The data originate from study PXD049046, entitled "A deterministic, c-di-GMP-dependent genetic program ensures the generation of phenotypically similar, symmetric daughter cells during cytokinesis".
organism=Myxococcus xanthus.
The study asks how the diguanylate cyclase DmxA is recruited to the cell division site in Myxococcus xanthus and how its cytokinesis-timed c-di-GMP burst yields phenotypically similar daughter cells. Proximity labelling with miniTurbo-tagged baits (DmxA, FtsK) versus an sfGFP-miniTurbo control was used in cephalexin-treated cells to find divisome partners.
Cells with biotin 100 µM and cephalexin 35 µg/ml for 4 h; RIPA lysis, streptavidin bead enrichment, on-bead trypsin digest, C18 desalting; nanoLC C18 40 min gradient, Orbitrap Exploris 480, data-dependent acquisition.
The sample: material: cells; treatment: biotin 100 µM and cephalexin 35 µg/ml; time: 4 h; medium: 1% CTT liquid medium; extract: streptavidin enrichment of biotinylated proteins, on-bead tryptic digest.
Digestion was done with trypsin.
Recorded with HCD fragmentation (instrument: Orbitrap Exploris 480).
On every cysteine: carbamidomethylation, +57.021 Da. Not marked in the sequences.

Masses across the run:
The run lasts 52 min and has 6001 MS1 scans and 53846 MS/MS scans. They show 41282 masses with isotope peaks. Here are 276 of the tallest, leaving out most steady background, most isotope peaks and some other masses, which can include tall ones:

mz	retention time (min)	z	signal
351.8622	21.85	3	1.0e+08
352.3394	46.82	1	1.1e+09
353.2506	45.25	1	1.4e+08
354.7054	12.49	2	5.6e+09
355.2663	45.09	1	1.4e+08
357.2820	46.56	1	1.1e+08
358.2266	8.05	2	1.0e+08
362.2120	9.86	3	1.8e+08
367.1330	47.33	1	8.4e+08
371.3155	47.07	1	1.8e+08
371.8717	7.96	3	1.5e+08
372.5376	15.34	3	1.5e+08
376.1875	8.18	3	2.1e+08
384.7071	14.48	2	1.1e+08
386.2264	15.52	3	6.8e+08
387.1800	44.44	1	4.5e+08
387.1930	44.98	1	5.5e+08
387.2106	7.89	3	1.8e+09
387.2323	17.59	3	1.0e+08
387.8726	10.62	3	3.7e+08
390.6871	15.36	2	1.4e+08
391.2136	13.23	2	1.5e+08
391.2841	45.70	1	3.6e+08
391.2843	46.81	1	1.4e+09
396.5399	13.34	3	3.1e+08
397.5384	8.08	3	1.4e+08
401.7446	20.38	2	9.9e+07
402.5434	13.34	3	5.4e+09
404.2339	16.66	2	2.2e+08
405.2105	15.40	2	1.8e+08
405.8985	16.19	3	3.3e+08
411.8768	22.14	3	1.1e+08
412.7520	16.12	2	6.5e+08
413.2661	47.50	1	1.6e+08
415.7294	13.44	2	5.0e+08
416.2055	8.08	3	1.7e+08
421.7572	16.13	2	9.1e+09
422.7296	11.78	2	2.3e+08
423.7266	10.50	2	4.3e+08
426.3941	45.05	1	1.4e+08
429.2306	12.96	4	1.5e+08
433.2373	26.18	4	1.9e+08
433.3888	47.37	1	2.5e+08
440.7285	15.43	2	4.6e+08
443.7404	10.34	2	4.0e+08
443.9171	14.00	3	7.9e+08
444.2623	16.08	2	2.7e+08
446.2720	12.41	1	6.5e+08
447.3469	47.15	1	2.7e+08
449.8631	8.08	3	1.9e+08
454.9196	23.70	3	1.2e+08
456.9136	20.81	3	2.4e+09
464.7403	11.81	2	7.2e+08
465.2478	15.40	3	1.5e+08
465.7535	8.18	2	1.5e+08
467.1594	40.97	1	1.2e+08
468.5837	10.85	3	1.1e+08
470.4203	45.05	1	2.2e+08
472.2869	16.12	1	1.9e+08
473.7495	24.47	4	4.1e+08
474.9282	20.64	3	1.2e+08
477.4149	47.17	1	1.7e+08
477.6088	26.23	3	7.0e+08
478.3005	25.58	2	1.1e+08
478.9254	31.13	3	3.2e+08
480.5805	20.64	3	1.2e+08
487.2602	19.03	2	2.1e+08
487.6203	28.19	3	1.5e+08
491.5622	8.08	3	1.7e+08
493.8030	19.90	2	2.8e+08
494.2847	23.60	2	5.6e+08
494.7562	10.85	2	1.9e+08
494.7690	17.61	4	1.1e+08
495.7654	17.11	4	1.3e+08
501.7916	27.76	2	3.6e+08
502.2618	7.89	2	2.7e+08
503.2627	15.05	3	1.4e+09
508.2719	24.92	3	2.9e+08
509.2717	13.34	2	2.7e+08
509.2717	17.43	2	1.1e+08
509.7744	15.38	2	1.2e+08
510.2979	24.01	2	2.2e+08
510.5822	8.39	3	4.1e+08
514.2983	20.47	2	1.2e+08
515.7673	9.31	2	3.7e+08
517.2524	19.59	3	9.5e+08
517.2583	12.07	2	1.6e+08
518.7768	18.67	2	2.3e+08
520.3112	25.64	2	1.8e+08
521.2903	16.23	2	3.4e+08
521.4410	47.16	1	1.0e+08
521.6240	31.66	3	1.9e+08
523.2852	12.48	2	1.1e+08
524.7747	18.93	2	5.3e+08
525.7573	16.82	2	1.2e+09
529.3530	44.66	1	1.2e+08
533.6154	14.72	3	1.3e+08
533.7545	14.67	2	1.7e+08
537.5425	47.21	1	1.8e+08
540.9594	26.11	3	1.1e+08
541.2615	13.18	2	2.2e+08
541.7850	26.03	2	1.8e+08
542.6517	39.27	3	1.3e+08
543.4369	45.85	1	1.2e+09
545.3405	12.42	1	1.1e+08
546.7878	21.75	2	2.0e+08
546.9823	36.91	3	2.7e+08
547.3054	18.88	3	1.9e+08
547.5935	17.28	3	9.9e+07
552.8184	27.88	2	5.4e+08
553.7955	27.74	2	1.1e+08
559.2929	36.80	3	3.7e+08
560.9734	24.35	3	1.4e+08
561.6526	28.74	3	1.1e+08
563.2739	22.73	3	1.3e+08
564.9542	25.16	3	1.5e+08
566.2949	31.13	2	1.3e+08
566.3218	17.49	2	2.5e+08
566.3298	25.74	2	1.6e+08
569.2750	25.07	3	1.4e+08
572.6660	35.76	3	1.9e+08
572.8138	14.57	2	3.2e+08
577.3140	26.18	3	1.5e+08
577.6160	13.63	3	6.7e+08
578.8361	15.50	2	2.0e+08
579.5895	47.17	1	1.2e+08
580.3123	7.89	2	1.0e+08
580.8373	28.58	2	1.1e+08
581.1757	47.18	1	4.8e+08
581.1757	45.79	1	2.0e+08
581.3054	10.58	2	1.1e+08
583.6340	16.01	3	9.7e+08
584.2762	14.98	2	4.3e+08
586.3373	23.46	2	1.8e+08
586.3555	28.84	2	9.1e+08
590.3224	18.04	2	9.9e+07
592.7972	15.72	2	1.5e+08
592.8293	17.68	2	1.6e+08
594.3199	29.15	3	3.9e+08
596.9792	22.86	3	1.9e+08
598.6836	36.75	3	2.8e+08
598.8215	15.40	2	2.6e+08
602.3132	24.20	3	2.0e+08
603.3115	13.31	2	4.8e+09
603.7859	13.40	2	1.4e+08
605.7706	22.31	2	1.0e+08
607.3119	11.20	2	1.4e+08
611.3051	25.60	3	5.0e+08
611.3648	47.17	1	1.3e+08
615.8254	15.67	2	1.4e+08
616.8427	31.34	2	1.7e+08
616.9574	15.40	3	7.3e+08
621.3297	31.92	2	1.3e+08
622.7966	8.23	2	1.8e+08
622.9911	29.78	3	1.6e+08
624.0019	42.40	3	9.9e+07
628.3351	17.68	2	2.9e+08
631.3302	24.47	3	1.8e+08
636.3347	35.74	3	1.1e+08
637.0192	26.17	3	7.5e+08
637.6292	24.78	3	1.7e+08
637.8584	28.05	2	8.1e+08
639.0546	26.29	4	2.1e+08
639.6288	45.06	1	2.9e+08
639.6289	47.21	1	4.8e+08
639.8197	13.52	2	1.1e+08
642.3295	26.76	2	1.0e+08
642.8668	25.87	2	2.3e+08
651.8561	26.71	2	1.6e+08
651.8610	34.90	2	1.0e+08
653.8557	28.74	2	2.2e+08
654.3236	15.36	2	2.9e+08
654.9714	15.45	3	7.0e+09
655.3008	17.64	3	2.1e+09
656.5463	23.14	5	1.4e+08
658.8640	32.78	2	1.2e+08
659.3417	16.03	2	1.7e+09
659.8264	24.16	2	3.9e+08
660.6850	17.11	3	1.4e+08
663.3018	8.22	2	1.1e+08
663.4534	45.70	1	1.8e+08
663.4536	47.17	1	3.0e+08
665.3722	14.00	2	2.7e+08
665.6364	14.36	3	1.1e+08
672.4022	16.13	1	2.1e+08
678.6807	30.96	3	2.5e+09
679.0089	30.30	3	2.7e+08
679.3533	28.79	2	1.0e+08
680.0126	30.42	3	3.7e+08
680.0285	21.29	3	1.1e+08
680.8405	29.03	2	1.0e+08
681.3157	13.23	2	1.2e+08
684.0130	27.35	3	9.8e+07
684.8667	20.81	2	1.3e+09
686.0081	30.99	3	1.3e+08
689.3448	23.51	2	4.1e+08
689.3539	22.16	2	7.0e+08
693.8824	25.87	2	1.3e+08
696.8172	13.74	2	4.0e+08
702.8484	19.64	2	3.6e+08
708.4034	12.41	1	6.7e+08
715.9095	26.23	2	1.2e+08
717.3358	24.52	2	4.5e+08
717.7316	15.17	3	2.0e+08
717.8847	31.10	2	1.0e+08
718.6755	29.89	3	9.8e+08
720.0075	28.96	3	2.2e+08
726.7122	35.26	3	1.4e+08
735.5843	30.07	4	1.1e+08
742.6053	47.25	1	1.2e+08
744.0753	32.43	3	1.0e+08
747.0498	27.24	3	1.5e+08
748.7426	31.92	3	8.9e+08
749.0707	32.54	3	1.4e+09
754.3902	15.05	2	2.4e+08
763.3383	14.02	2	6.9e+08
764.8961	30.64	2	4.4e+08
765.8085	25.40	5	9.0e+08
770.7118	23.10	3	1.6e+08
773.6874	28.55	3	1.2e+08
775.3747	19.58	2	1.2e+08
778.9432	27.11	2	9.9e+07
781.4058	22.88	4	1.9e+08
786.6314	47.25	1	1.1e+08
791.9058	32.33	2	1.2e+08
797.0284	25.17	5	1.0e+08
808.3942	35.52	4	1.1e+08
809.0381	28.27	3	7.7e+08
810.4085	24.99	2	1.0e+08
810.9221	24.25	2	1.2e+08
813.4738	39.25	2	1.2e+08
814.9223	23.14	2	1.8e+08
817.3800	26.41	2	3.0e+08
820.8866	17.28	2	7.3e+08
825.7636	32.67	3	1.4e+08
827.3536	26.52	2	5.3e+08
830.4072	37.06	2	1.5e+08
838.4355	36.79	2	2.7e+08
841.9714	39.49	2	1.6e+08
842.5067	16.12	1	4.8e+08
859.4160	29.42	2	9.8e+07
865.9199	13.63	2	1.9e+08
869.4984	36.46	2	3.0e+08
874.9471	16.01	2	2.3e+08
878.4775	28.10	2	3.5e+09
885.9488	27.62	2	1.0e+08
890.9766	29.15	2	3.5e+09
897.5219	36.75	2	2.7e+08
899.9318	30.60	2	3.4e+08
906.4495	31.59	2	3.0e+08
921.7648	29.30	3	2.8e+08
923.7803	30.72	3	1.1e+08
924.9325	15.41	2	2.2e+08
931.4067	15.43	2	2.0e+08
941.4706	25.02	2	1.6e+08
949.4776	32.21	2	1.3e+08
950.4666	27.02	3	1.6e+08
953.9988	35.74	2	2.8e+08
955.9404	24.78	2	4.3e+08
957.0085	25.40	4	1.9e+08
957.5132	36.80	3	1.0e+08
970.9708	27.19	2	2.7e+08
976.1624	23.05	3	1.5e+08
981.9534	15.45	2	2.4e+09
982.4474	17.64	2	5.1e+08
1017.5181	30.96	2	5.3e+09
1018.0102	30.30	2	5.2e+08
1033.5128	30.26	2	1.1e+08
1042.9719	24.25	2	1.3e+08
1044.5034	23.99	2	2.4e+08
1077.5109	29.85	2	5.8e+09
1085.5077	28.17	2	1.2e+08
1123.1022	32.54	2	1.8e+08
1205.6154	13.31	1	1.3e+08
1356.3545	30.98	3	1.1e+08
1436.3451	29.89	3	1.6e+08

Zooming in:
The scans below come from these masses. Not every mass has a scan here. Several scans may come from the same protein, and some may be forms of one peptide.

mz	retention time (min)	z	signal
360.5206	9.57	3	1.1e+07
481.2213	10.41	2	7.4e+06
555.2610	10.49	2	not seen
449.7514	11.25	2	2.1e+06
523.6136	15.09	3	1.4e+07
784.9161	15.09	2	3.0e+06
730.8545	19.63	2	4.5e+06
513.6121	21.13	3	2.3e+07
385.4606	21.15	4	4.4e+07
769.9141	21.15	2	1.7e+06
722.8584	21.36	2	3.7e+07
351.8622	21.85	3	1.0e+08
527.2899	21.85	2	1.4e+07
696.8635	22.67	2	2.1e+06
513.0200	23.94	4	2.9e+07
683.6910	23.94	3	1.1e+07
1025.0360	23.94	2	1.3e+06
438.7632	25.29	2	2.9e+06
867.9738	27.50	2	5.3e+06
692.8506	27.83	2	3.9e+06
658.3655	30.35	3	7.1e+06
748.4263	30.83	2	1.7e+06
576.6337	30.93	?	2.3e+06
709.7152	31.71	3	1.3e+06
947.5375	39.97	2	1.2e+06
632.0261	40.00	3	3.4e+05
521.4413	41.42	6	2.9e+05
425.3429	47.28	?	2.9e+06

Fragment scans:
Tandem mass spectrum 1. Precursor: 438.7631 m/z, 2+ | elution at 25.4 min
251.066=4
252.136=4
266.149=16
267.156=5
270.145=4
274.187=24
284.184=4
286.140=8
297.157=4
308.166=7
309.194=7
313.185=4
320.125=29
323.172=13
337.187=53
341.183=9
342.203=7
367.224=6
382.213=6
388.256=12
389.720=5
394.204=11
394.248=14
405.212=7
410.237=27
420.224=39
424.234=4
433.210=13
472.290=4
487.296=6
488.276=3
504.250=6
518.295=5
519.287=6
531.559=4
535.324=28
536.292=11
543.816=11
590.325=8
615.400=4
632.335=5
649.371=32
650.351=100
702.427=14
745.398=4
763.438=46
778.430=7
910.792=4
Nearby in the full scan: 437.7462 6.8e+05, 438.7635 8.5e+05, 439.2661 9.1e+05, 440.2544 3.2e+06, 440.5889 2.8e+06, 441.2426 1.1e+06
First choice: ILDFGIAK 0.70 or LLDFGIAK 0.15 or ILDFGLAK 0.15
I/L variants: identical fragment masses.
Labelled peaks (best match): 320.13 (DFG internal); 342.20 (b3); 388.26 (y4); 433.21 (LDFG internal); 518.30 (y5-NH3); 535.32 (y5); 632.34 (y6-H2O); 650.35 (y6); 763.44 (y7)

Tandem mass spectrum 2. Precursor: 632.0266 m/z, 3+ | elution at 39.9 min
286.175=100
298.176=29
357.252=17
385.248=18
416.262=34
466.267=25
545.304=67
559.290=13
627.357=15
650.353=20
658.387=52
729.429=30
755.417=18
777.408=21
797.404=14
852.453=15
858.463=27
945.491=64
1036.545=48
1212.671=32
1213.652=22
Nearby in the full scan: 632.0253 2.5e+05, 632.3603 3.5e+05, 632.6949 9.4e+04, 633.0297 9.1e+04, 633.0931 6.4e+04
First choice: TLAVPLSPAVSEALEAVAR 0.99
Labelled peaks: 286.18 (b3); 298.18 (PLS internal); 357.25 (a4); 385.25 (b4); 416.26 (y4); 466.27 (PLSPA internal); 545.30 (y5); 650.35 (y13 2+); 658.39 (y6); 729.43 (y7); 755.42 (y15 2+); 858.46 (y8); 945.49 (y9); 1212.67 (y12)

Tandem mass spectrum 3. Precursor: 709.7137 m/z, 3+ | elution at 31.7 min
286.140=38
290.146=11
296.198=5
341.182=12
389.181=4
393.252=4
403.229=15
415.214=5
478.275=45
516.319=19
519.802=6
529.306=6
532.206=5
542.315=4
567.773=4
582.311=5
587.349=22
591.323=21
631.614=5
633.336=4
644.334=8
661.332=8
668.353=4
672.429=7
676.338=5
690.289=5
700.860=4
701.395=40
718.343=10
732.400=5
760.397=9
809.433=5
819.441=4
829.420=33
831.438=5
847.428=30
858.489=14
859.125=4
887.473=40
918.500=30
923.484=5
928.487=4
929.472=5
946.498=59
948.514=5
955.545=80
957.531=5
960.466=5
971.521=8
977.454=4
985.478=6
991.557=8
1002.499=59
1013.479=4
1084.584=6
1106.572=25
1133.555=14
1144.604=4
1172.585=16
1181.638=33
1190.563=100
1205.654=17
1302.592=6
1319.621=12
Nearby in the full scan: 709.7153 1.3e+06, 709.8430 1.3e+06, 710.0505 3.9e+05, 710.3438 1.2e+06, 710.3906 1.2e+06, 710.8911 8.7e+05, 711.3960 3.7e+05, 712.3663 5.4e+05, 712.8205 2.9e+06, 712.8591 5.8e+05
First choice: FRIEDVSVPEPGEGELLLK 0.90
Labelled peaks: 415.21 (b7-H2O 2+); 478.28 (y9 2+); 591.32 (y11 2+); 633.34 (a5); 661.33 (b5); 672.43 (y6); 732.40 (a6); 760.40 (b6); 829.42 (b7-H2O); 847.43 (b7); 858.49 (y8); 918.50 (a8); 928.49 (b8-H2O); 929.47 (b8-NH3); 946.50 (b8); 955.55 (y9); 1084.58 (y10); 1144.60 (a10); 1172.59 (b10); 1181.64 (y11)

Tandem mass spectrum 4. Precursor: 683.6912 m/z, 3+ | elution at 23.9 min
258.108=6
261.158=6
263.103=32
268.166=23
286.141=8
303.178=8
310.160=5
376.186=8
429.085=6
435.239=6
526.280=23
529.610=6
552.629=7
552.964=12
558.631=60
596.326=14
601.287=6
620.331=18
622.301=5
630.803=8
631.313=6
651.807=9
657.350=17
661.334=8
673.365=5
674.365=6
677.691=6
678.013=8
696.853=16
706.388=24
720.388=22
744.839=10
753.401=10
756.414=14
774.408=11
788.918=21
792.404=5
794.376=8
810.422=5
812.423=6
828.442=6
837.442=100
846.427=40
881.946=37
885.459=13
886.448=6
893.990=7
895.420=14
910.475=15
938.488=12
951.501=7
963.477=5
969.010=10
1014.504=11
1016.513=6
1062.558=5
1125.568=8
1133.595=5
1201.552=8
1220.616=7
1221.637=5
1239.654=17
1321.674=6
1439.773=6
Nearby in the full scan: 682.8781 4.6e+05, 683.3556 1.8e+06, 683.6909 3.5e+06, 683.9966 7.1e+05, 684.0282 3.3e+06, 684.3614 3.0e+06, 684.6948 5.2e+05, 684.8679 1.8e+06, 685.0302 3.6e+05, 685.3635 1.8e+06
First choice: FDIPHSLPKEEVK(bio)QR 0.90
Labelled peaks: 263.10 (b2); 303.18 (y2); 376.19 (b3); 435.24 (IPHS internal); 558.63 (y12 3+); 596.33 (y13 3+); 620.33 (y8 2+); 657.35 (y3); 677.69 (parent-H2O 3+); 678.01 (parent-NH3 3+); 720.39 (y10 2+); 756.41 (y4); 788.92 (y11 2+); 792.40 (b7-H2O); 810.42 (b7); 828.44 (y12-H2O 2+); 837.44 (y12 2+); 885.46 (y5); 893.99 (y13 2+); 951.50 (y14 2+); 1014.50 (y6); 1125.57 (y7-NH3); 1221.64 (y8-H2O); 1239.65 (y8); 1439.77 (y10)

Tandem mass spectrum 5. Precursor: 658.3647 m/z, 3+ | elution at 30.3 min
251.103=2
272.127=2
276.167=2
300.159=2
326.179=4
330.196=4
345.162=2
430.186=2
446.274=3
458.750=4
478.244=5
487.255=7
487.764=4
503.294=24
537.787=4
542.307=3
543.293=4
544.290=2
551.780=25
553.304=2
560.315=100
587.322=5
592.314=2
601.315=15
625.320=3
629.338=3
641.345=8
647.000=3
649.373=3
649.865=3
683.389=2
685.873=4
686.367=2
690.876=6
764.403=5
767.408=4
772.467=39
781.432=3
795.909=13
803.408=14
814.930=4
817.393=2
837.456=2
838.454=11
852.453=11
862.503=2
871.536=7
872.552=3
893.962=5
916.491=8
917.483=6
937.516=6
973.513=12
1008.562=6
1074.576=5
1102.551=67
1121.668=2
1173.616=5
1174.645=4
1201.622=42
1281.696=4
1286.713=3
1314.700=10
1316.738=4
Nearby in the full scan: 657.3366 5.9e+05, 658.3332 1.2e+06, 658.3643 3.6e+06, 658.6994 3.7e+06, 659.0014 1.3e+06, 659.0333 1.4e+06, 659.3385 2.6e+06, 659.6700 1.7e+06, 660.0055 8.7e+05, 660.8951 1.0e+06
First choice: SYARPLDLGEVIVGGTVAR 0.99
Labelled peaks: 251.10 (b2); 330.20 (y7 2+); 446.27 (y4); 458.75 (b8 2+); 478.24 (b4); 487.26 (b9 2+); 503.29 (y5); 542.31 (y6-H2O); 543.29 (y6-NH3); 551.78 (b10 2+); 560.32 (y6); 592.31 (b11-H2O 2+); 601.32 (b11 2+); 625.32 (PLDLGE internal); 764.40 (b15 2+); 772.47 (y8); 803.41 (b7); 814.93 (b16 2+); 871.54 (y9); 916.49 (b8); 973.51 (b9); 1102.55 (b10); 1201.62 (b11); 1286.71 (a12); 1314.70 (b12)

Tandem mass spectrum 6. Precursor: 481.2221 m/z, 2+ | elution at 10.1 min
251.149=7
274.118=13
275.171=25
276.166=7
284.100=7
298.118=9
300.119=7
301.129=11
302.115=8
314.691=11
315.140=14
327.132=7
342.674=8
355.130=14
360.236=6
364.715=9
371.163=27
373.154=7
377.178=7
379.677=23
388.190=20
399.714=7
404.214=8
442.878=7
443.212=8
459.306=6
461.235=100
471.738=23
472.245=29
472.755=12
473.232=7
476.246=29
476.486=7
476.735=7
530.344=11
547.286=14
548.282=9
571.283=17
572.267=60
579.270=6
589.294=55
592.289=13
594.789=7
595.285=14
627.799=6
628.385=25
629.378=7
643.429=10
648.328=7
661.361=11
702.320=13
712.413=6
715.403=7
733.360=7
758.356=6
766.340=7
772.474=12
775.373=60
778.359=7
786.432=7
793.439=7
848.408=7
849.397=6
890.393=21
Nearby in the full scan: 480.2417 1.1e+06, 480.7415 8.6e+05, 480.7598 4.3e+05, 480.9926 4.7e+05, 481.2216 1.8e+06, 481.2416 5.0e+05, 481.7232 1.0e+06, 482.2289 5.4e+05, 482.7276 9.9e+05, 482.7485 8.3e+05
First choice: ADWQGEGAK 0.99
Labelled peaks: 274.12 (DW-CO internal); 275.17 (y3); 302.12 (DW internal); 373.15 (b3); 379.68 (y7-NH3 2+); 388.19 (y7 2+); 404.21 (y4); 461.24 (y5); 571.28 (y6-H2O); 572.27 (y6-NH3); 589.29 (y6); 775.37 (y7); 890.39 (y8)

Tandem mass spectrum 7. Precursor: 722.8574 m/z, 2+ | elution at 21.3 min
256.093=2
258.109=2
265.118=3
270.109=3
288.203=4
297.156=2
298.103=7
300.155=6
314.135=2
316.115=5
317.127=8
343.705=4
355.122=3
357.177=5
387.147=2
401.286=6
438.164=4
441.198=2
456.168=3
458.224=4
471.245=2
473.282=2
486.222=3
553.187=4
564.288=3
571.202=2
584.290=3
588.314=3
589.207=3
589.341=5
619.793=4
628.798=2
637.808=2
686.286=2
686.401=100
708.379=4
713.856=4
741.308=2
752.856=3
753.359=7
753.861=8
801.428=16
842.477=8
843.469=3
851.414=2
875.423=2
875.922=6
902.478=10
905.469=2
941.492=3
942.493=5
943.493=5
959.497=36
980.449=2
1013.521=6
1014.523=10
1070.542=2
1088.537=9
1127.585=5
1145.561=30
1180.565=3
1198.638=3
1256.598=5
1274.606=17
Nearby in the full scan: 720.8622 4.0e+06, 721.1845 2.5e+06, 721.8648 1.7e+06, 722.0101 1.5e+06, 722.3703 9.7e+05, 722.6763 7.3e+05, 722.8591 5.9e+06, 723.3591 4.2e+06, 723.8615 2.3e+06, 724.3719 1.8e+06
First choice: AVEGEGTDPGMLLR 0.99
Labelled peaks: 270.11 (DPG internal); 288.20 (y2); 298.10 (EGE-H2O internal); 300.16 (b3); 314.14 (TDP internal); 316.12 (EGE internal); 357.18 (b4); 401.29 (y3); 458.22 (a5); 471.25 (y9-H2O 2+); 486.22 (b5); 628.80 (y12-H2O 2+); 637.81 (y12 2+); 686.40 (y6); 713.86 (parent-H2O 2+); 741.31 (b8-H2O); 801.43 (y7); 902.48 (y8); 941.49 (y9-H2O); 959.50 (y9); 1088.54 (y10); 1145.56 (y11); 1256.60 (y12-H2O); 1274.61 (y12)

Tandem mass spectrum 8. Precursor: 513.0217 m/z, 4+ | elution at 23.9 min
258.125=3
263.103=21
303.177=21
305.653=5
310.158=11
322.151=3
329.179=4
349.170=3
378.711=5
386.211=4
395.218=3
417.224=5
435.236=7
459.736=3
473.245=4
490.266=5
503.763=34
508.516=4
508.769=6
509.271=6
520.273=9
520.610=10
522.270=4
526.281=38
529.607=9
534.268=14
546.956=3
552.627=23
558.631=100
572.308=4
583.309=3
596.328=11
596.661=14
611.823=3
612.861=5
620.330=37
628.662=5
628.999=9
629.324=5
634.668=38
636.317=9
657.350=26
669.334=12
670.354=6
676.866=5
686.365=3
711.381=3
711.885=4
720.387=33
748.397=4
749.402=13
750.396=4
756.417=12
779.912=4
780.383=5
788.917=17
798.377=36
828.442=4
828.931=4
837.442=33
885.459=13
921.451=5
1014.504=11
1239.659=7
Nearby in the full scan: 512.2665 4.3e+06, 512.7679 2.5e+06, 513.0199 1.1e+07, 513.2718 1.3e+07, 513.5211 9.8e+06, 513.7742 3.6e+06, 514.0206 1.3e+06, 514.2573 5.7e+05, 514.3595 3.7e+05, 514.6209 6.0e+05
Same neutral mass as scan 4, at another charge and at about the same time. Shared peaks include that scan's y6, y8, y8 2+, y10 2+, y11 2+, y12 2+, y12 3+ and y13 3+.
First choice: FDIPHSLPKEEVK(bio)QR 0.90
Labelled peaks: 263.10 (b2); 303.18 (y2); 305.65 (b5 2+); 322.15 (PHS internal); 329.18 (y3 2+); 349.17 (b6 2+); 378.71 (y4 2+); 435.24 (IPHS internal); 473.25 (b4); 508.52 (parent-H2O 4+); 508.77 (parent-H2O 4+ M+1); 526.28 (y11 3+); 558.63 (y12 3+); 583.31 (PKEEV internal); 596.33 (y13 3+); 596.66 (y13 3+ M+1); 620.33 (y8 2+); 634.67 (y14 3+); 657.35 (y3); 676.87 (y9 2+); 711.38 (y10-H2O 2+); 711.89 (y10-H2O 2+ M+1); 720.39 (y10 2+); 756.42 (y4); 779.91 (y11-H2O 2+); 788.92 (y11 2+); 828.44 (y12-H2O 2+); 828.93 (y12-NH3 2+); 837.44 (y12 2+); 885.46 (y5); 1014.50 (y6); 1239.66 (y8)

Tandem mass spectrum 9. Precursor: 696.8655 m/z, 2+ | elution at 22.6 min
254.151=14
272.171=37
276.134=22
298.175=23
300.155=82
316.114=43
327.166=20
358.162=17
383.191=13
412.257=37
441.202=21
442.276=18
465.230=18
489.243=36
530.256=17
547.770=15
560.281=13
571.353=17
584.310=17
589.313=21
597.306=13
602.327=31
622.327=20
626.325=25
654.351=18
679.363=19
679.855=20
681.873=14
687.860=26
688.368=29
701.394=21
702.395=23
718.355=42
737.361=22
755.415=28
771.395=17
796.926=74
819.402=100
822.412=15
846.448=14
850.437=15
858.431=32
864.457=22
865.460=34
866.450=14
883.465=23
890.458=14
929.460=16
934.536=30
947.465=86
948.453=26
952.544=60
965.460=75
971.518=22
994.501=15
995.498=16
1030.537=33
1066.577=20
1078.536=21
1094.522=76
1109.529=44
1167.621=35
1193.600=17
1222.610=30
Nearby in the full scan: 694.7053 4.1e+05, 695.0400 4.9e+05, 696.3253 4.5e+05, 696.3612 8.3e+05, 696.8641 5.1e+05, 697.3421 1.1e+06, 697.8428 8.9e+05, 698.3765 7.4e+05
First choice: unassigned

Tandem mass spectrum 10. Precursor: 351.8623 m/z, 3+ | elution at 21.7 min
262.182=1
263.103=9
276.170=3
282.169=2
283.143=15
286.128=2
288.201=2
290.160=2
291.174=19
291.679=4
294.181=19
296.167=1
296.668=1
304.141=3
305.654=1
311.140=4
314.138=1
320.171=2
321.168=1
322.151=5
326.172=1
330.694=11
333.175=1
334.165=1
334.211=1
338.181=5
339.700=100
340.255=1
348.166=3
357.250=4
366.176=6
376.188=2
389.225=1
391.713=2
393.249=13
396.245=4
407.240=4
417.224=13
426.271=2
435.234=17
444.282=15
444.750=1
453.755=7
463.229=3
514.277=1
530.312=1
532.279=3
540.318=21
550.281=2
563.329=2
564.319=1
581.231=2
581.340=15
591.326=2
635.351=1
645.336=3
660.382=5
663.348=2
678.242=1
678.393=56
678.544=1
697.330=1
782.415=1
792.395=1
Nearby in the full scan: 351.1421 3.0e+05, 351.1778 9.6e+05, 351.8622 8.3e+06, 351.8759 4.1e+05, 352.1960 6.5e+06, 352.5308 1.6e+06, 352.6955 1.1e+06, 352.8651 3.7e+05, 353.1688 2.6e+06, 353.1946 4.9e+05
Compared with scan 4, the neutral mass is about 995.49 Da lighter. Recurring here: scan 4's b2 and b3. Moved by the same mass, divided by the ion's charge: that scan's y10 to 444.28 (y4 here), y11 2+ to 291.17 (y5 2+ here), y12 2+ to 339.70 (y6 2+ here), y13 2+ to 396.25 (y7 2+ here), y14 2+ to 453.76 (y8 2+ here).
First choice: FDIPHSLPK 0.99
Labelled peaks: 263.10 (b2); 282.17 (y5-H2O 2+); 291.17 (y5 2+); 304.14 (PHS-H2O internal); 305.65 (b5 2+); 320.17 (HSL-H2O internal); 322.15 (PHS internal); 326.17 (DIP internal); 330.69 (y6-H2O 2+); 338.18 (HSL internal); 339.70 (y6 2+); 357.25 (y3); 376.19 (b3); 396.25 (y7 2+); 426.27 (y4-H2O); 435.23 (IPHS internal); 444.28 (y4); 444.75 (y8-H2O 2+); 453.76 (y8 2+); 463.23 (DIPH internal); 563.33 (y5-H2O); 564.32 (y5-NH3); 581.34 (y5); 660.38 (y6-H2O); 678.39 (y6); 697.33 (b6)

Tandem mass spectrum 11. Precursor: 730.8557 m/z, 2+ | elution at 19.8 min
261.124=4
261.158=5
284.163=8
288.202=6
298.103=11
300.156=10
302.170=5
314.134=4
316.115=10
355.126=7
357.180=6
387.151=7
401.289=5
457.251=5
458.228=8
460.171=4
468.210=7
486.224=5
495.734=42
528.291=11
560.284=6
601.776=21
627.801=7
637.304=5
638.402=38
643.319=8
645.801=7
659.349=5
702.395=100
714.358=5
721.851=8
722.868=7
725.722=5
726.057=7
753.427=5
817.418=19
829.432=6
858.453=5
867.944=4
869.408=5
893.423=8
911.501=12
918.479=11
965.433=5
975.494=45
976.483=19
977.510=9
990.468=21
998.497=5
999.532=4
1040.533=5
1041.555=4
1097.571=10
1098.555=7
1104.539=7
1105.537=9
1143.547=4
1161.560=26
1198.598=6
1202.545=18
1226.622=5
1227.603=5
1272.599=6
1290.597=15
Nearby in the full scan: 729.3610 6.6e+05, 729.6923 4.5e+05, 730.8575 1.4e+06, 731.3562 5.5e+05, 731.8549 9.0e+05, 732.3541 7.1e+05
Against scan 7, the neutral mass is about 16.00 Da heavier. Shared peaks include scan 7's b3, b4, b5, y2 and y3. Shifted by that mass: scan 7's y6 to 702.40, y7 to 817.42, y8 to 918.48, y9 to 975.49, y10 to 1104.54.
First choice: AVEGEGTDPGM(ox)LLR 0.98
Labelled peaks: 288.20 (y2); 298.10 (EGE-H2O internal); 300.16 (b3); 314.13 (TDP internal); 316.12 (EGE internal); 357.18 (b4); 401.29 (y3); 458.23 (a5); 468.21 (b5-H2O); 486.22 (b5); 638.40 (y6-CH4SO); 645.80 (y12 2+); 702.40 (y6); 721.85 (parent-H2O 2+); 753.43 (y7-CH4SO); 817.42 (y7); 911.50 (y9-CH4SO); 918.48 (y8); 975.49 (y9); 1040.53 (y10-CH4SO); 1104.54 (y10); 1105.54 (y10 M+1); 1143.55 (y11-H2O); 1161.56 (y11); 1272.60 (y12-H2O); 1290.60 (y12)

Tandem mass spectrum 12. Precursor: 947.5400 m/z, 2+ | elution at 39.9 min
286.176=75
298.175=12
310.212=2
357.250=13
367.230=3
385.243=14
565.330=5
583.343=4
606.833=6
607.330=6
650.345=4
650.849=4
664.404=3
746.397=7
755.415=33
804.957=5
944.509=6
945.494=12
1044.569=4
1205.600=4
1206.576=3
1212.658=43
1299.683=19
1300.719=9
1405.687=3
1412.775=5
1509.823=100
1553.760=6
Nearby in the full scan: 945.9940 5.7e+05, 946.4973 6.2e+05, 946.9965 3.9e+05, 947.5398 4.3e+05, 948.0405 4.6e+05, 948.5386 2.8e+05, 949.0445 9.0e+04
Same neutral mass as scan 2, in a different charge state and at about the same time. The peaks in common include that scan's b3, b4, y9, y12, y13 2+ and y15 2+.
First choice: TLAVPLSPAVSEALEAVAR 0.90
Labelled peaks: 286.18 (b3); 298.18 (PLS internal); 310.21 (VPL internal); 357.25 (a4); 367.23 (b4-H2O); 385.24 (b4); 565.33 (PLSPAV internal); 606.83 (y12 2+); 607.33 (y12 2+ M+1); 650.35 (y13 2+); 650.85 (y13 2+ M+1); 664.40 (b7-H2O); 755.42 (y15 2+); 804.96 (y16 2+); 945.49 (y9); 1044.57 (y10); 1212.66 (y12); 1299.68 (y13); 1412.78 (y14); 1509.82 (y15)

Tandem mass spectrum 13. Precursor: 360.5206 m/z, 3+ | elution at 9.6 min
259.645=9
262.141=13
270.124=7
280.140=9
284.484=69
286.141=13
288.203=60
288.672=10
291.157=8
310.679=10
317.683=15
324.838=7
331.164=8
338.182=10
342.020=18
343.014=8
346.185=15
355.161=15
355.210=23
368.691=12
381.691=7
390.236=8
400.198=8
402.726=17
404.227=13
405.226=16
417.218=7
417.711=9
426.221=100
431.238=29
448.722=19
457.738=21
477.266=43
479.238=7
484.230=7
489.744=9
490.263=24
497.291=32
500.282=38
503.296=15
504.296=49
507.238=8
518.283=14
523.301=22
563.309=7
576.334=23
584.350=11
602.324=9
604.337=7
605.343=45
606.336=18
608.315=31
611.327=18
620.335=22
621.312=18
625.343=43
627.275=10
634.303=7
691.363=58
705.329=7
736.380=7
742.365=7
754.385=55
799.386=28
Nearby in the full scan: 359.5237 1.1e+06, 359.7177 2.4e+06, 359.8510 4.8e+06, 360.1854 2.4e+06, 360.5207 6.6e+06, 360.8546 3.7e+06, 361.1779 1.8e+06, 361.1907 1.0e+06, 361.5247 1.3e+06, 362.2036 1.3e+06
First choice: LDPEQAAHAK 0.99
Labelled peaks: 280.14 (AAH internal); 284.48 (y8 3+); 338.18 (y3-NH3); 355.16 (PEQ internal); 355.21 (y3); 368.69 (y7-H2O 2+); 417.22 (y8-H2O 2+); 417.71 (y8-NH3 2+); 426.22 (y8 2+); 608.32 (y6-NH3); 625.34 (y6); 736.38 (y7-H2O); 754.39 (y7)
Probable co-eluting peptide: DTGLDVSKDK (3+), giving 262.14 (y2); 390.24 (y3); 477.27 (y4); 576.33 (y5); 691.36 (y6)

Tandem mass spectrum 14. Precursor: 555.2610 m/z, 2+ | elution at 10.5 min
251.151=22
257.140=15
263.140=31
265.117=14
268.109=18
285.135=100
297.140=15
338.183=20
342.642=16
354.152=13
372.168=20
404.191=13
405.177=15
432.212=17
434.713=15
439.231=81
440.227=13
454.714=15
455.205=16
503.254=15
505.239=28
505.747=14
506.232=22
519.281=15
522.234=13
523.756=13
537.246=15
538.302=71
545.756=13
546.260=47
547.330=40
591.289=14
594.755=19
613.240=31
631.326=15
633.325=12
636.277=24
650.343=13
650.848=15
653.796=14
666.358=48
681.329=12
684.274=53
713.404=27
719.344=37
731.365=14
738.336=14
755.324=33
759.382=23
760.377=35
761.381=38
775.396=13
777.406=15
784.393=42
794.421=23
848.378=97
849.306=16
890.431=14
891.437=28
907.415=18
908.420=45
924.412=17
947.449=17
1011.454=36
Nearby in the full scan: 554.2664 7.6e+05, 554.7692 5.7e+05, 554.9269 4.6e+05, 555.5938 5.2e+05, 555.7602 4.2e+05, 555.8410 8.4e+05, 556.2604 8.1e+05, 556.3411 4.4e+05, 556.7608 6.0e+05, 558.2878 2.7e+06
First choice: no peptide assigned

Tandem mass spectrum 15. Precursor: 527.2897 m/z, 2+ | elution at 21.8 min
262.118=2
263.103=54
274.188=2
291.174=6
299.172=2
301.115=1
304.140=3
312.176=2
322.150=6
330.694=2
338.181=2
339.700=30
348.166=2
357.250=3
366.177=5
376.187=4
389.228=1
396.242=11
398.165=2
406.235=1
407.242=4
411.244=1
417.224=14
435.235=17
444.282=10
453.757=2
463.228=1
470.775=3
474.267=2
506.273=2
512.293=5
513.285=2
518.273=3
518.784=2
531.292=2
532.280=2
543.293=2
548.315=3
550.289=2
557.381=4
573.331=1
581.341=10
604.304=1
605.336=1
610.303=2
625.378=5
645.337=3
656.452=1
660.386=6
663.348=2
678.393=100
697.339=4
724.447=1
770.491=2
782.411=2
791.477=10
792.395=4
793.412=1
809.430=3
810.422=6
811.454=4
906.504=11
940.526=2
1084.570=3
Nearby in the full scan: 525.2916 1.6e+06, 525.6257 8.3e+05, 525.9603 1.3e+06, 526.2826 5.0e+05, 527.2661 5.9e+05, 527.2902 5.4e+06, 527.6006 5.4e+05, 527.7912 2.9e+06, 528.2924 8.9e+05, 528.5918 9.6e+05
Same neutral mass as scan 10, in a different charge state and at about the same time. Recurring here: that scan's y3, y4, y5, y5 2+, y6, y6 2+, y7 2+ and y8 2+.
First choice: FDIPHSLPK 0.99
Labelled peaks: 263.10 (b2); 291.17 (y5 2+); 304.14 (PHS-H2O internal); 322.15 (PHS internal); 330.69 (y6-H2O 2+); 338.18 (HSL internal); 339.70 (y6 2+); 357.25 (y3); 376.19 (b3); 396.24 (y7 2+); 435.24 (IPHS internal); 444.28 (y4); 453.76 (y8 2+); 463.23 (DIPH internal); 581.34 (y5); 610.30 (b5); 660.39 (y6-H2O); 678.39 (y6); 791.48 (y7); 810.42 (b7); 906.50 (y8)

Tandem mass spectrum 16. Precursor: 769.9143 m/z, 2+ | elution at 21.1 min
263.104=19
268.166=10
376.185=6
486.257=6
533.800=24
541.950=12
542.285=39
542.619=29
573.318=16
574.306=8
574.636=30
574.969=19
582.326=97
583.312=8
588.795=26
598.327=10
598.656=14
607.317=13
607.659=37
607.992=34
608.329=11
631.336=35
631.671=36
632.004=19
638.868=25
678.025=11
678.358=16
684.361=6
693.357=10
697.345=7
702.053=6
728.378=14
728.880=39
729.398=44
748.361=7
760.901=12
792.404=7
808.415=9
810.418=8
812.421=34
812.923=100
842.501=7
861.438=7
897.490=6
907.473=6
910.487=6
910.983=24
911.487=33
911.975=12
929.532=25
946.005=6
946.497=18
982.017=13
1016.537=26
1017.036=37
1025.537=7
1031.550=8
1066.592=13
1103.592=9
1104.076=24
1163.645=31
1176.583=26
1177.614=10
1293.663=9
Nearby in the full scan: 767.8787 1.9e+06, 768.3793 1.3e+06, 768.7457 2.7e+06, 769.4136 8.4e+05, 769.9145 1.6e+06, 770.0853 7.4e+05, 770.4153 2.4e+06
Compared with scan 10, this peptide measures about 485.25 Da heavier. Shared peaks include scan 10's b2 and b3. Moved by the same mass, divided by the ion's charge: that scan's y3 to 842.50 (y7 here), y4 to 929.53 (y8 here), y5 to 1066.59 (y9 here), y5 2+ to 533.80 (y9 2+ here), y6 to 1163.65 (y10 here).
First choice: FDIPHSLPKEEVK 0.99
Labelled peaks: 263.10 (b2); 376.19 (b3); 486.26 (y4-H2O); 533.80 (y9 2+); 573.32 (y10-H2O 2+); 582.33 (y10 2+); 583.31 (PKEEV internal); 638.87 (y11 2+); 792.40 (b7-H2O); 810.42 (b7); 842.50 (y7); 907.47 (b8); 929.53 (y8); 1066.59 (y9); 1163.65 (y10)

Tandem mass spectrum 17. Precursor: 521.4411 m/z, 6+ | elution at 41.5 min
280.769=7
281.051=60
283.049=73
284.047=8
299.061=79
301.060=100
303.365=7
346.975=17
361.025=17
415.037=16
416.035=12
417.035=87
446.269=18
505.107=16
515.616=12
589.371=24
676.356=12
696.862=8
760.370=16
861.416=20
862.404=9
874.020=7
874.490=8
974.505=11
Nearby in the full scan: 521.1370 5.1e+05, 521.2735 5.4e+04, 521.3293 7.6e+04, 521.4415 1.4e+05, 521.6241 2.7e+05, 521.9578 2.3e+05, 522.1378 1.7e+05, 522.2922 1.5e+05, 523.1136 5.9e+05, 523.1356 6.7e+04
First choice: unidentified

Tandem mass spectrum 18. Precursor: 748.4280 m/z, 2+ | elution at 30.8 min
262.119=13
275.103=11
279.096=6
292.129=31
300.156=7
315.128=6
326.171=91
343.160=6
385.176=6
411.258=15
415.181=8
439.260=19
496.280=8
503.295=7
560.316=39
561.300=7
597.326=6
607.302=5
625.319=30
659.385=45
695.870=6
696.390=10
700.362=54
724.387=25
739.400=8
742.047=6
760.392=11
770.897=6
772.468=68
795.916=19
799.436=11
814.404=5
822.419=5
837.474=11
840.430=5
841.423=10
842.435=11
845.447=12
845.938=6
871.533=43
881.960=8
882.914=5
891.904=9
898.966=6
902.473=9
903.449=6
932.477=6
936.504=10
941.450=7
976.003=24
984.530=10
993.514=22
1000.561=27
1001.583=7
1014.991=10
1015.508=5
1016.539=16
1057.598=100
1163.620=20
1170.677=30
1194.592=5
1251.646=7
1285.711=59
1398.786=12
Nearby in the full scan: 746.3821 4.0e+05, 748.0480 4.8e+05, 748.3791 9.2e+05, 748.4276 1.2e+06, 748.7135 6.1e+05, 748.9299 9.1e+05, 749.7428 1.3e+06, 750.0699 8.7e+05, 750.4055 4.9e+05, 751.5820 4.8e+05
Against scan 5, the neutral mass is about 477.23 Da lighter. The peaks in common include scan 5's y5, y6, y8 and y9. Shifted by that mass: scan 5's b7 to 326.17 (b3 here), b8 to 439.26 (b4 here), b9 to 496.28 (b5 here), b10 to 625.32 (b6 here), b11 to 724.39 (b7 here).
First choice: PLDLGEVIVGGTVAR 0.99
Labelled peaks: 300.16 (LGE internal); 326.17 (b3); 411.26 (a4); 415.18 (DLGE internal); 439.26 (b4); 496.28 (b5); 503.30 (y5); 560.32 (y6); 597.33 (a6); 607.30 (b6-H2O); 625.32 (b6); 659.39 (y7); 696.39 (a7); 724.39 (b7); 772.47 (y8); 837.47 (b8); 871.53 (y9); 1000.56 (y10); 1057.60 (y11); 1170.68 (y12); 1285.71 (y13); 1398.79 (y14)

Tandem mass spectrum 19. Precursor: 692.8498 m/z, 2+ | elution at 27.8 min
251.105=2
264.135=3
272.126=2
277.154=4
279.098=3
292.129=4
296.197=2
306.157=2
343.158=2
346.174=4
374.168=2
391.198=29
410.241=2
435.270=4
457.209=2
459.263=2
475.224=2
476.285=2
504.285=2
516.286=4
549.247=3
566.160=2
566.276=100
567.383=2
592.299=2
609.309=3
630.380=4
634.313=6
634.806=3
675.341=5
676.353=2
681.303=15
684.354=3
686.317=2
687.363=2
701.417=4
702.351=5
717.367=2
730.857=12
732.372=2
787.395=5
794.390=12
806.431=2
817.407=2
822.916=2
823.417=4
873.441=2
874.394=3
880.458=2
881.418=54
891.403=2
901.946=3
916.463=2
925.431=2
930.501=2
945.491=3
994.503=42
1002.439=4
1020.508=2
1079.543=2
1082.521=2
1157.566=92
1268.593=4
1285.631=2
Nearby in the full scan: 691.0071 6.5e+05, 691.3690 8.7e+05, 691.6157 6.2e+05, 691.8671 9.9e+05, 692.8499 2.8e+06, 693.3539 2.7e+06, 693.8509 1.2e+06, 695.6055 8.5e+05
First choice: VQYLSLDPYMR 0.99
Labelled peaks: 264.14 (QY-CO internal); 277.15 (YL internal); 292.13 (QY internal); 306.16 (y2); 374.17 (b3-NH3); 391.20 (b3); 476.29 (a4); 504.29 (b4); 549.25 (y4-NH3); 566.28 (y4); 634.31 (y10-H2O 2+); 634.81 (y10-NH3 2+); 681.30 (y5); 794.39 (y6); 881.42 (y7); 994.50 (y8); 1079.54 (b9); 1157.57 (y9); 1268.59 (y10-NH3); 1285.63 (y10)

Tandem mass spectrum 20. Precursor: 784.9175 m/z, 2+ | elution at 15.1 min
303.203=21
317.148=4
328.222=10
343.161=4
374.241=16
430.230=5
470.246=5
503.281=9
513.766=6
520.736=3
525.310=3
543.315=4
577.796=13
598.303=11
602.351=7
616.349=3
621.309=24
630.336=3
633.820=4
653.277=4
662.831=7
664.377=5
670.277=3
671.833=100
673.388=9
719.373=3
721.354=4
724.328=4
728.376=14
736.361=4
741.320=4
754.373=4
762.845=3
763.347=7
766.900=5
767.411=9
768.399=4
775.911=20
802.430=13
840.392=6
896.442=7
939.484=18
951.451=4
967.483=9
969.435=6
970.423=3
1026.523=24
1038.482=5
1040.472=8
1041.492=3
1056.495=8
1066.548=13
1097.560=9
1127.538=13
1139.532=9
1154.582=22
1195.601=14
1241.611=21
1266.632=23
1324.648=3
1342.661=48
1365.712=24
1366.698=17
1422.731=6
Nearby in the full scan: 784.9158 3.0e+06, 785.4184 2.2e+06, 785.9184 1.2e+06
First choice: LITSGASHEAVEAVGK 0.99
Labelled peaks: 303.20 (y3); 317.15 (TSGA internal); 328.22 (b3); 374.24 (y4); 470.25 (y9 2+); 503.28 (y5); 513.77 (y10 2+); 525.31 (b6-H2O); 543.32 (b6); 577.80 (y12 2+); 598.30 (b12 2+); 602.35 (y6); 621.31 (y13 2+); 633.82 (b13 2+); 662.83 (y14-H2O 2+); 671.83 (y14 2+); 673.39 (y7); 719.37 (y15-H2O 2+); 728.38 (y15 2+); 767.41 (b8); 775.91 (parent-H2O 2+); 802.43 (y8); 896.44 (b9); 939.48 (y9); 967.48 (b10); 1026.52 (y10); 1066.55 (b11); 1097.56 (y11); 1154.58 (y12); 1195.60 (b12); 1241.61 (y13); 1266.63 (b13); 1324.65 (y14-H2O); 1342.66 (y14); 1365.71 (b14); 1422.73 (b15)

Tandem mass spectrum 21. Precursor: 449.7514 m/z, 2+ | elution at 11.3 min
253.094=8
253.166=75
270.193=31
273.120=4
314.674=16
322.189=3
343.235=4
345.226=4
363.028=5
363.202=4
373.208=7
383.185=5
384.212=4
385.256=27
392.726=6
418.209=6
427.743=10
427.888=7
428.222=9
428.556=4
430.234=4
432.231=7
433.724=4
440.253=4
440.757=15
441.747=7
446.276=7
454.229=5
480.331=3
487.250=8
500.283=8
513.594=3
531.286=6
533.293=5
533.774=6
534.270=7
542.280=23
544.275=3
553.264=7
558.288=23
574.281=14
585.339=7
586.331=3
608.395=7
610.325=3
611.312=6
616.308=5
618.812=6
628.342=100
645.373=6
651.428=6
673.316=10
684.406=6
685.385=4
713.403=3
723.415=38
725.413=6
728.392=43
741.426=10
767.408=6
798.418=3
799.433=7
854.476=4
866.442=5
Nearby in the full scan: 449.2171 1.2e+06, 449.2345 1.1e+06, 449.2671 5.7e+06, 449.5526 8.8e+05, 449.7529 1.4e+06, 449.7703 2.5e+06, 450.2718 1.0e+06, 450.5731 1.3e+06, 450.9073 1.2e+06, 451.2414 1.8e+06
First choice: AVGIAGGPEK 0.90
Labelled peaks: 373.21 (y3); 430.23 (y4); 487.25 (y5); 558.29 (y6); 728.39 (y8)
Probable co-eluting peptide: IRPLQDR (2+), giving 270.19 (b2); 480.33 (b4); 531.29 (y4); 628.34 (y5); 723.42 (b6)

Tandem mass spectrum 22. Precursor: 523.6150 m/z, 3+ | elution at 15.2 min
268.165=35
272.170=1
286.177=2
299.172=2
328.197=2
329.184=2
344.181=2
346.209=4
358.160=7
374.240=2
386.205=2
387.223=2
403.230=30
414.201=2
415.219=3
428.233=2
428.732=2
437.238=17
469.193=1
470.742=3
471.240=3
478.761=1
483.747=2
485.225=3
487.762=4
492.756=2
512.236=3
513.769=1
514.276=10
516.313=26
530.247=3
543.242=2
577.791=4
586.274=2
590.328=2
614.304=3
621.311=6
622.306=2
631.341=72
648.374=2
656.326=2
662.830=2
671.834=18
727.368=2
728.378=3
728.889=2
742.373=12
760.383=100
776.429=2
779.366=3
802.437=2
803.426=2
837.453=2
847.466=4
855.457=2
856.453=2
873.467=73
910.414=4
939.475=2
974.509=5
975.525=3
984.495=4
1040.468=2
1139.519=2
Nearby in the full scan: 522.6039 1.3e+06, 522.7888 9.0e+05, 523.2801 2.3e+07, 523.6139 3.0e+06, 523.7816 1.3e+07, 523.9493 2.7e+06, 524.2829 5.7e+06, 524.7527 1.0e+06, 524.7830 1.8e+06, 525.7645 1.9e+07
The same neutral mass as scan 20, in a different charge state and at about the same time. Recurring here: scan 20's y4, y8, y9, y10 2+, y12 2+, y13 2+, y14 2+ and y15 2+.
First choice: LITSGASHEAVEAVGK 0.90
Labelled peaks: 286.18 (y3-NH3); 328.20 (y7-H2O 2+); 374.24 (y4); 513.77 (y10 2+); 577.79 (y12 2+); 621.31 (y13 2+); 662.83 (y14-H2O 2+); 671.83 (y14 2+); 728.38 (y15 2+); 802.44 (y8); 939.48 (y9)
Probable co-eluting peptide: ATLEDLGQAK (2+), giving 346.21 (y3); 403.23 (y4); 415.22 (b4); 516.31 (y5); 530.25 (b5); 631.34 (y6); 760.38 (y7); 873.47 (y8)

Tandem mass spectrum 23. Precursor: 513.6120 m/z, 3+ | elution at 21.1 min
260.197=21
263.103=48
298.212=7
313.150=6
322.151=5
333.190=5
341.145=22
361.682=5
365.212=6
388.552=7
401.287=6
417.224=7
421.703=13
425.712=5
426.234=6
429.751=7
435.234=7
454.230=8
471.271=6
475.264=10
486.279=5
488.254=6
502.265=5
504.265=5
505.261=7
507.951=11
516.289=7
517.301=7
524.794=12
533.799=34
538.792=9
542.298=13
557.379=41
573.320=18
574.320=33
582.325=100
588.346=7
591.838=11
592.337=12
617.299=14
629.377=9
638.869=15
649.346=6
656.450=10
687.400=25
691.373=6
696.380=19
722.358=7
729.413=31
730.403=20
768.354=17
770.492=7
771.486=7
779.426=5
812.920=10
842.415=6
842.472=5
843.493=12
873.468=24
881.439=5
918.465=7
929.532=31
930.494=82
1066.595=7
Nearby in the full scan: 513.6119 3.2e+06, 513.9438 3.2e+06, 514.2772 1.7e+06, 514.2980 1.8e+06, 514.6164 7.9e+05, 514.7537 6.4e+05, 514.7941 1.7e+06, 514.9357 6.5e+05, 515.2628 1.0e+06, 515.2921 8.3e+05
The same neutral mass as scan 16, at another charge and at about the same time. Shared peaks include that scan's b2, y8, y9, y9 2+, y10 2+ and y11 2+.
First choice: FDIPHSLPKEEVK 0.99
Labelled peaks: 263.10 (b2); 322.15 (PHS internal); 365.21 (y6 2+); 388.55 (y10 3+); 435.23 (IPHS internal); 504.27 (y4); 524.79 (y9-H2O 2+); 533.80 (y9 2+); 573.32 (y10-H2O 2+); 582.33 (y10 2+); 638.87 (y11 2+); 696.38 (y12 2+); 729.41 (y6); 929.53 (y8); 1066.60 (y9)
Probable co-eluting peptide: AGENVGVLLR (2+), giving 401.29 (y3); 557.38 (y5); 656.45 (y6); 770.49 (y7)

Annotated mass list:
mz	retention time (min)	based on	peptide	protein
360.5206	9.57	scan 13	LDPEQAAHAK	encC
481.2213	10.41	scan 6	ADWQGEGAK	Polyhydroxyalkanoic acid system protein (A0AA46SHC4)
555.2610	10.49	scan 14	unknown	-
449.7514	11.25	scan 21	AVGIAGGPEK	Oxidoreductase, zinc-binding dehydrogenase family (Q1D7K0)
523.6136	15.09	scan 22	LITSGASHEAVEAVGK	encC
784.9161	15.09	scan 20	LITSGASHEAVEAVGK	encC
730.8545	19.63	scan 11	AVEGEGTDPGM(ox)LLR	Polyhydroxyalkanoic acid system protein (A0AA46SHC4)
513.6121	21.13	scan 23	FDIPHSLPKEEVK	Polyhydroxyalkanoic acid system protein (A0AA46SHC4)
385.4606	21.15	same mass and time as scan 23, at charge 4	FDIPHSLPKEEVK	Polyhydroxyalkanoic acid system protein (A0AA46SHC4)
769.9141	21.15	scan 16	FDIPHSLPKEEVK	Polyhydroxyalkanoic acid system protein (A0AA46SHC4)
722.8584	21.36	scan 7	AVEGEGTDPGMLLR	Polyhydroxyalkanoic acid system protein (A0AA46SHC4)
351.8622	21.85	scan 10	FDIPHSLPK	Polyhydroxyalkanoic acid system protein (A0AA46SHC4)
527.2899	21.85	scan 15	FDIPHSLPK	Polyhydroxyalkanoic acid system protein (A0AA46SHC4)
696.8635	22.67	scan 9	unknown	-
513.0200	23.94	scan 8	FDIPHSLPKEEVK(bio)QR	Polyhydroxyalkanoic acid system protein (A0AA46SHC4)
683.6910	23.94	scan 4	FDIPHSLPKEEVK(bio)QR	Polyhydroxyalkanoic acid system protein (A0AA46SHC4)
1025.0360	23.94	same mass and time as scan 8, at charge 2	FDIPHSLPKEEVK(bio)QR	Polyhydroxyalkanoic acid system protein (A0AA46SHC4)
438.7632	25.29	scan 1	ILDFGIAK (I or L uncertain)	pkn14
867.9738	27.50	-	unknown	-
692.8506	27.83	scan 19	VQYLSLDPYMR	Oxidoreductase, zinc-binding dehydrogenase family (Q1D7K0)
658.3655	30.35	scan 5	SYARPLDLGEVIVGGTVAR	Oxidoreductase, zinc-binding dehydrogenase family (Q1D7K0)
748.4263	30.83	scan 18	PLDLGEVIVGGTVAR	Oxidoreductase, zinc-binding dehydrogenase family (Q1D7K0)
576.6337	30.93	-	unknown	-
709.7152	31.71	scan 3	FRIEDVSVPEPGEGELLLK	Oxidoreductase, zinc-binding dehydrogenase family (Q1D7K0)
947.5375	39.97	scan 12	TLAVPLSPAVSEALEAVAR	pkn14
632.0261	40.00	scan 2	TLAVPLSPAVSEALEAVAR	pkn14
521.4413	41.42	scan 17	unknown	-
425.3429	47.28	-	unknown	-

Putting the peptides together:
- Scans 1, 2 and 12: 2 peptides of Serine/threonine kinase Pkn14 (pkn14, Q93NE3). These scans cover residues 170-177 and 369-387 of its 408 residues.
- Scans 3, 5, 18, 19 and 21: 5 peptides of Oxidoreductase, zinc-binding dehydrogenase family (MXAN_3170, Q1D7K0). These scans cover residues 30-59, 67-85 and 181-190 of its 348 residues.
- Scans 4, 6, 7, 8, 10, 11, 15, 16 and 23: 5 peptides of Polyhydroxyalkanoic acid system protein (BHS09_20360, A0AA46SHC4). These scans cover residues 6-20, 36-44 and 64-77 of its 106 residues.
- Scans 13, 20 and 22: 2 peptides of Encapsulin nanocompartment cargo protein EncC (encC, Q1D3Y8). These scans cover residues 75-84 and 92-107 of its 130 residues.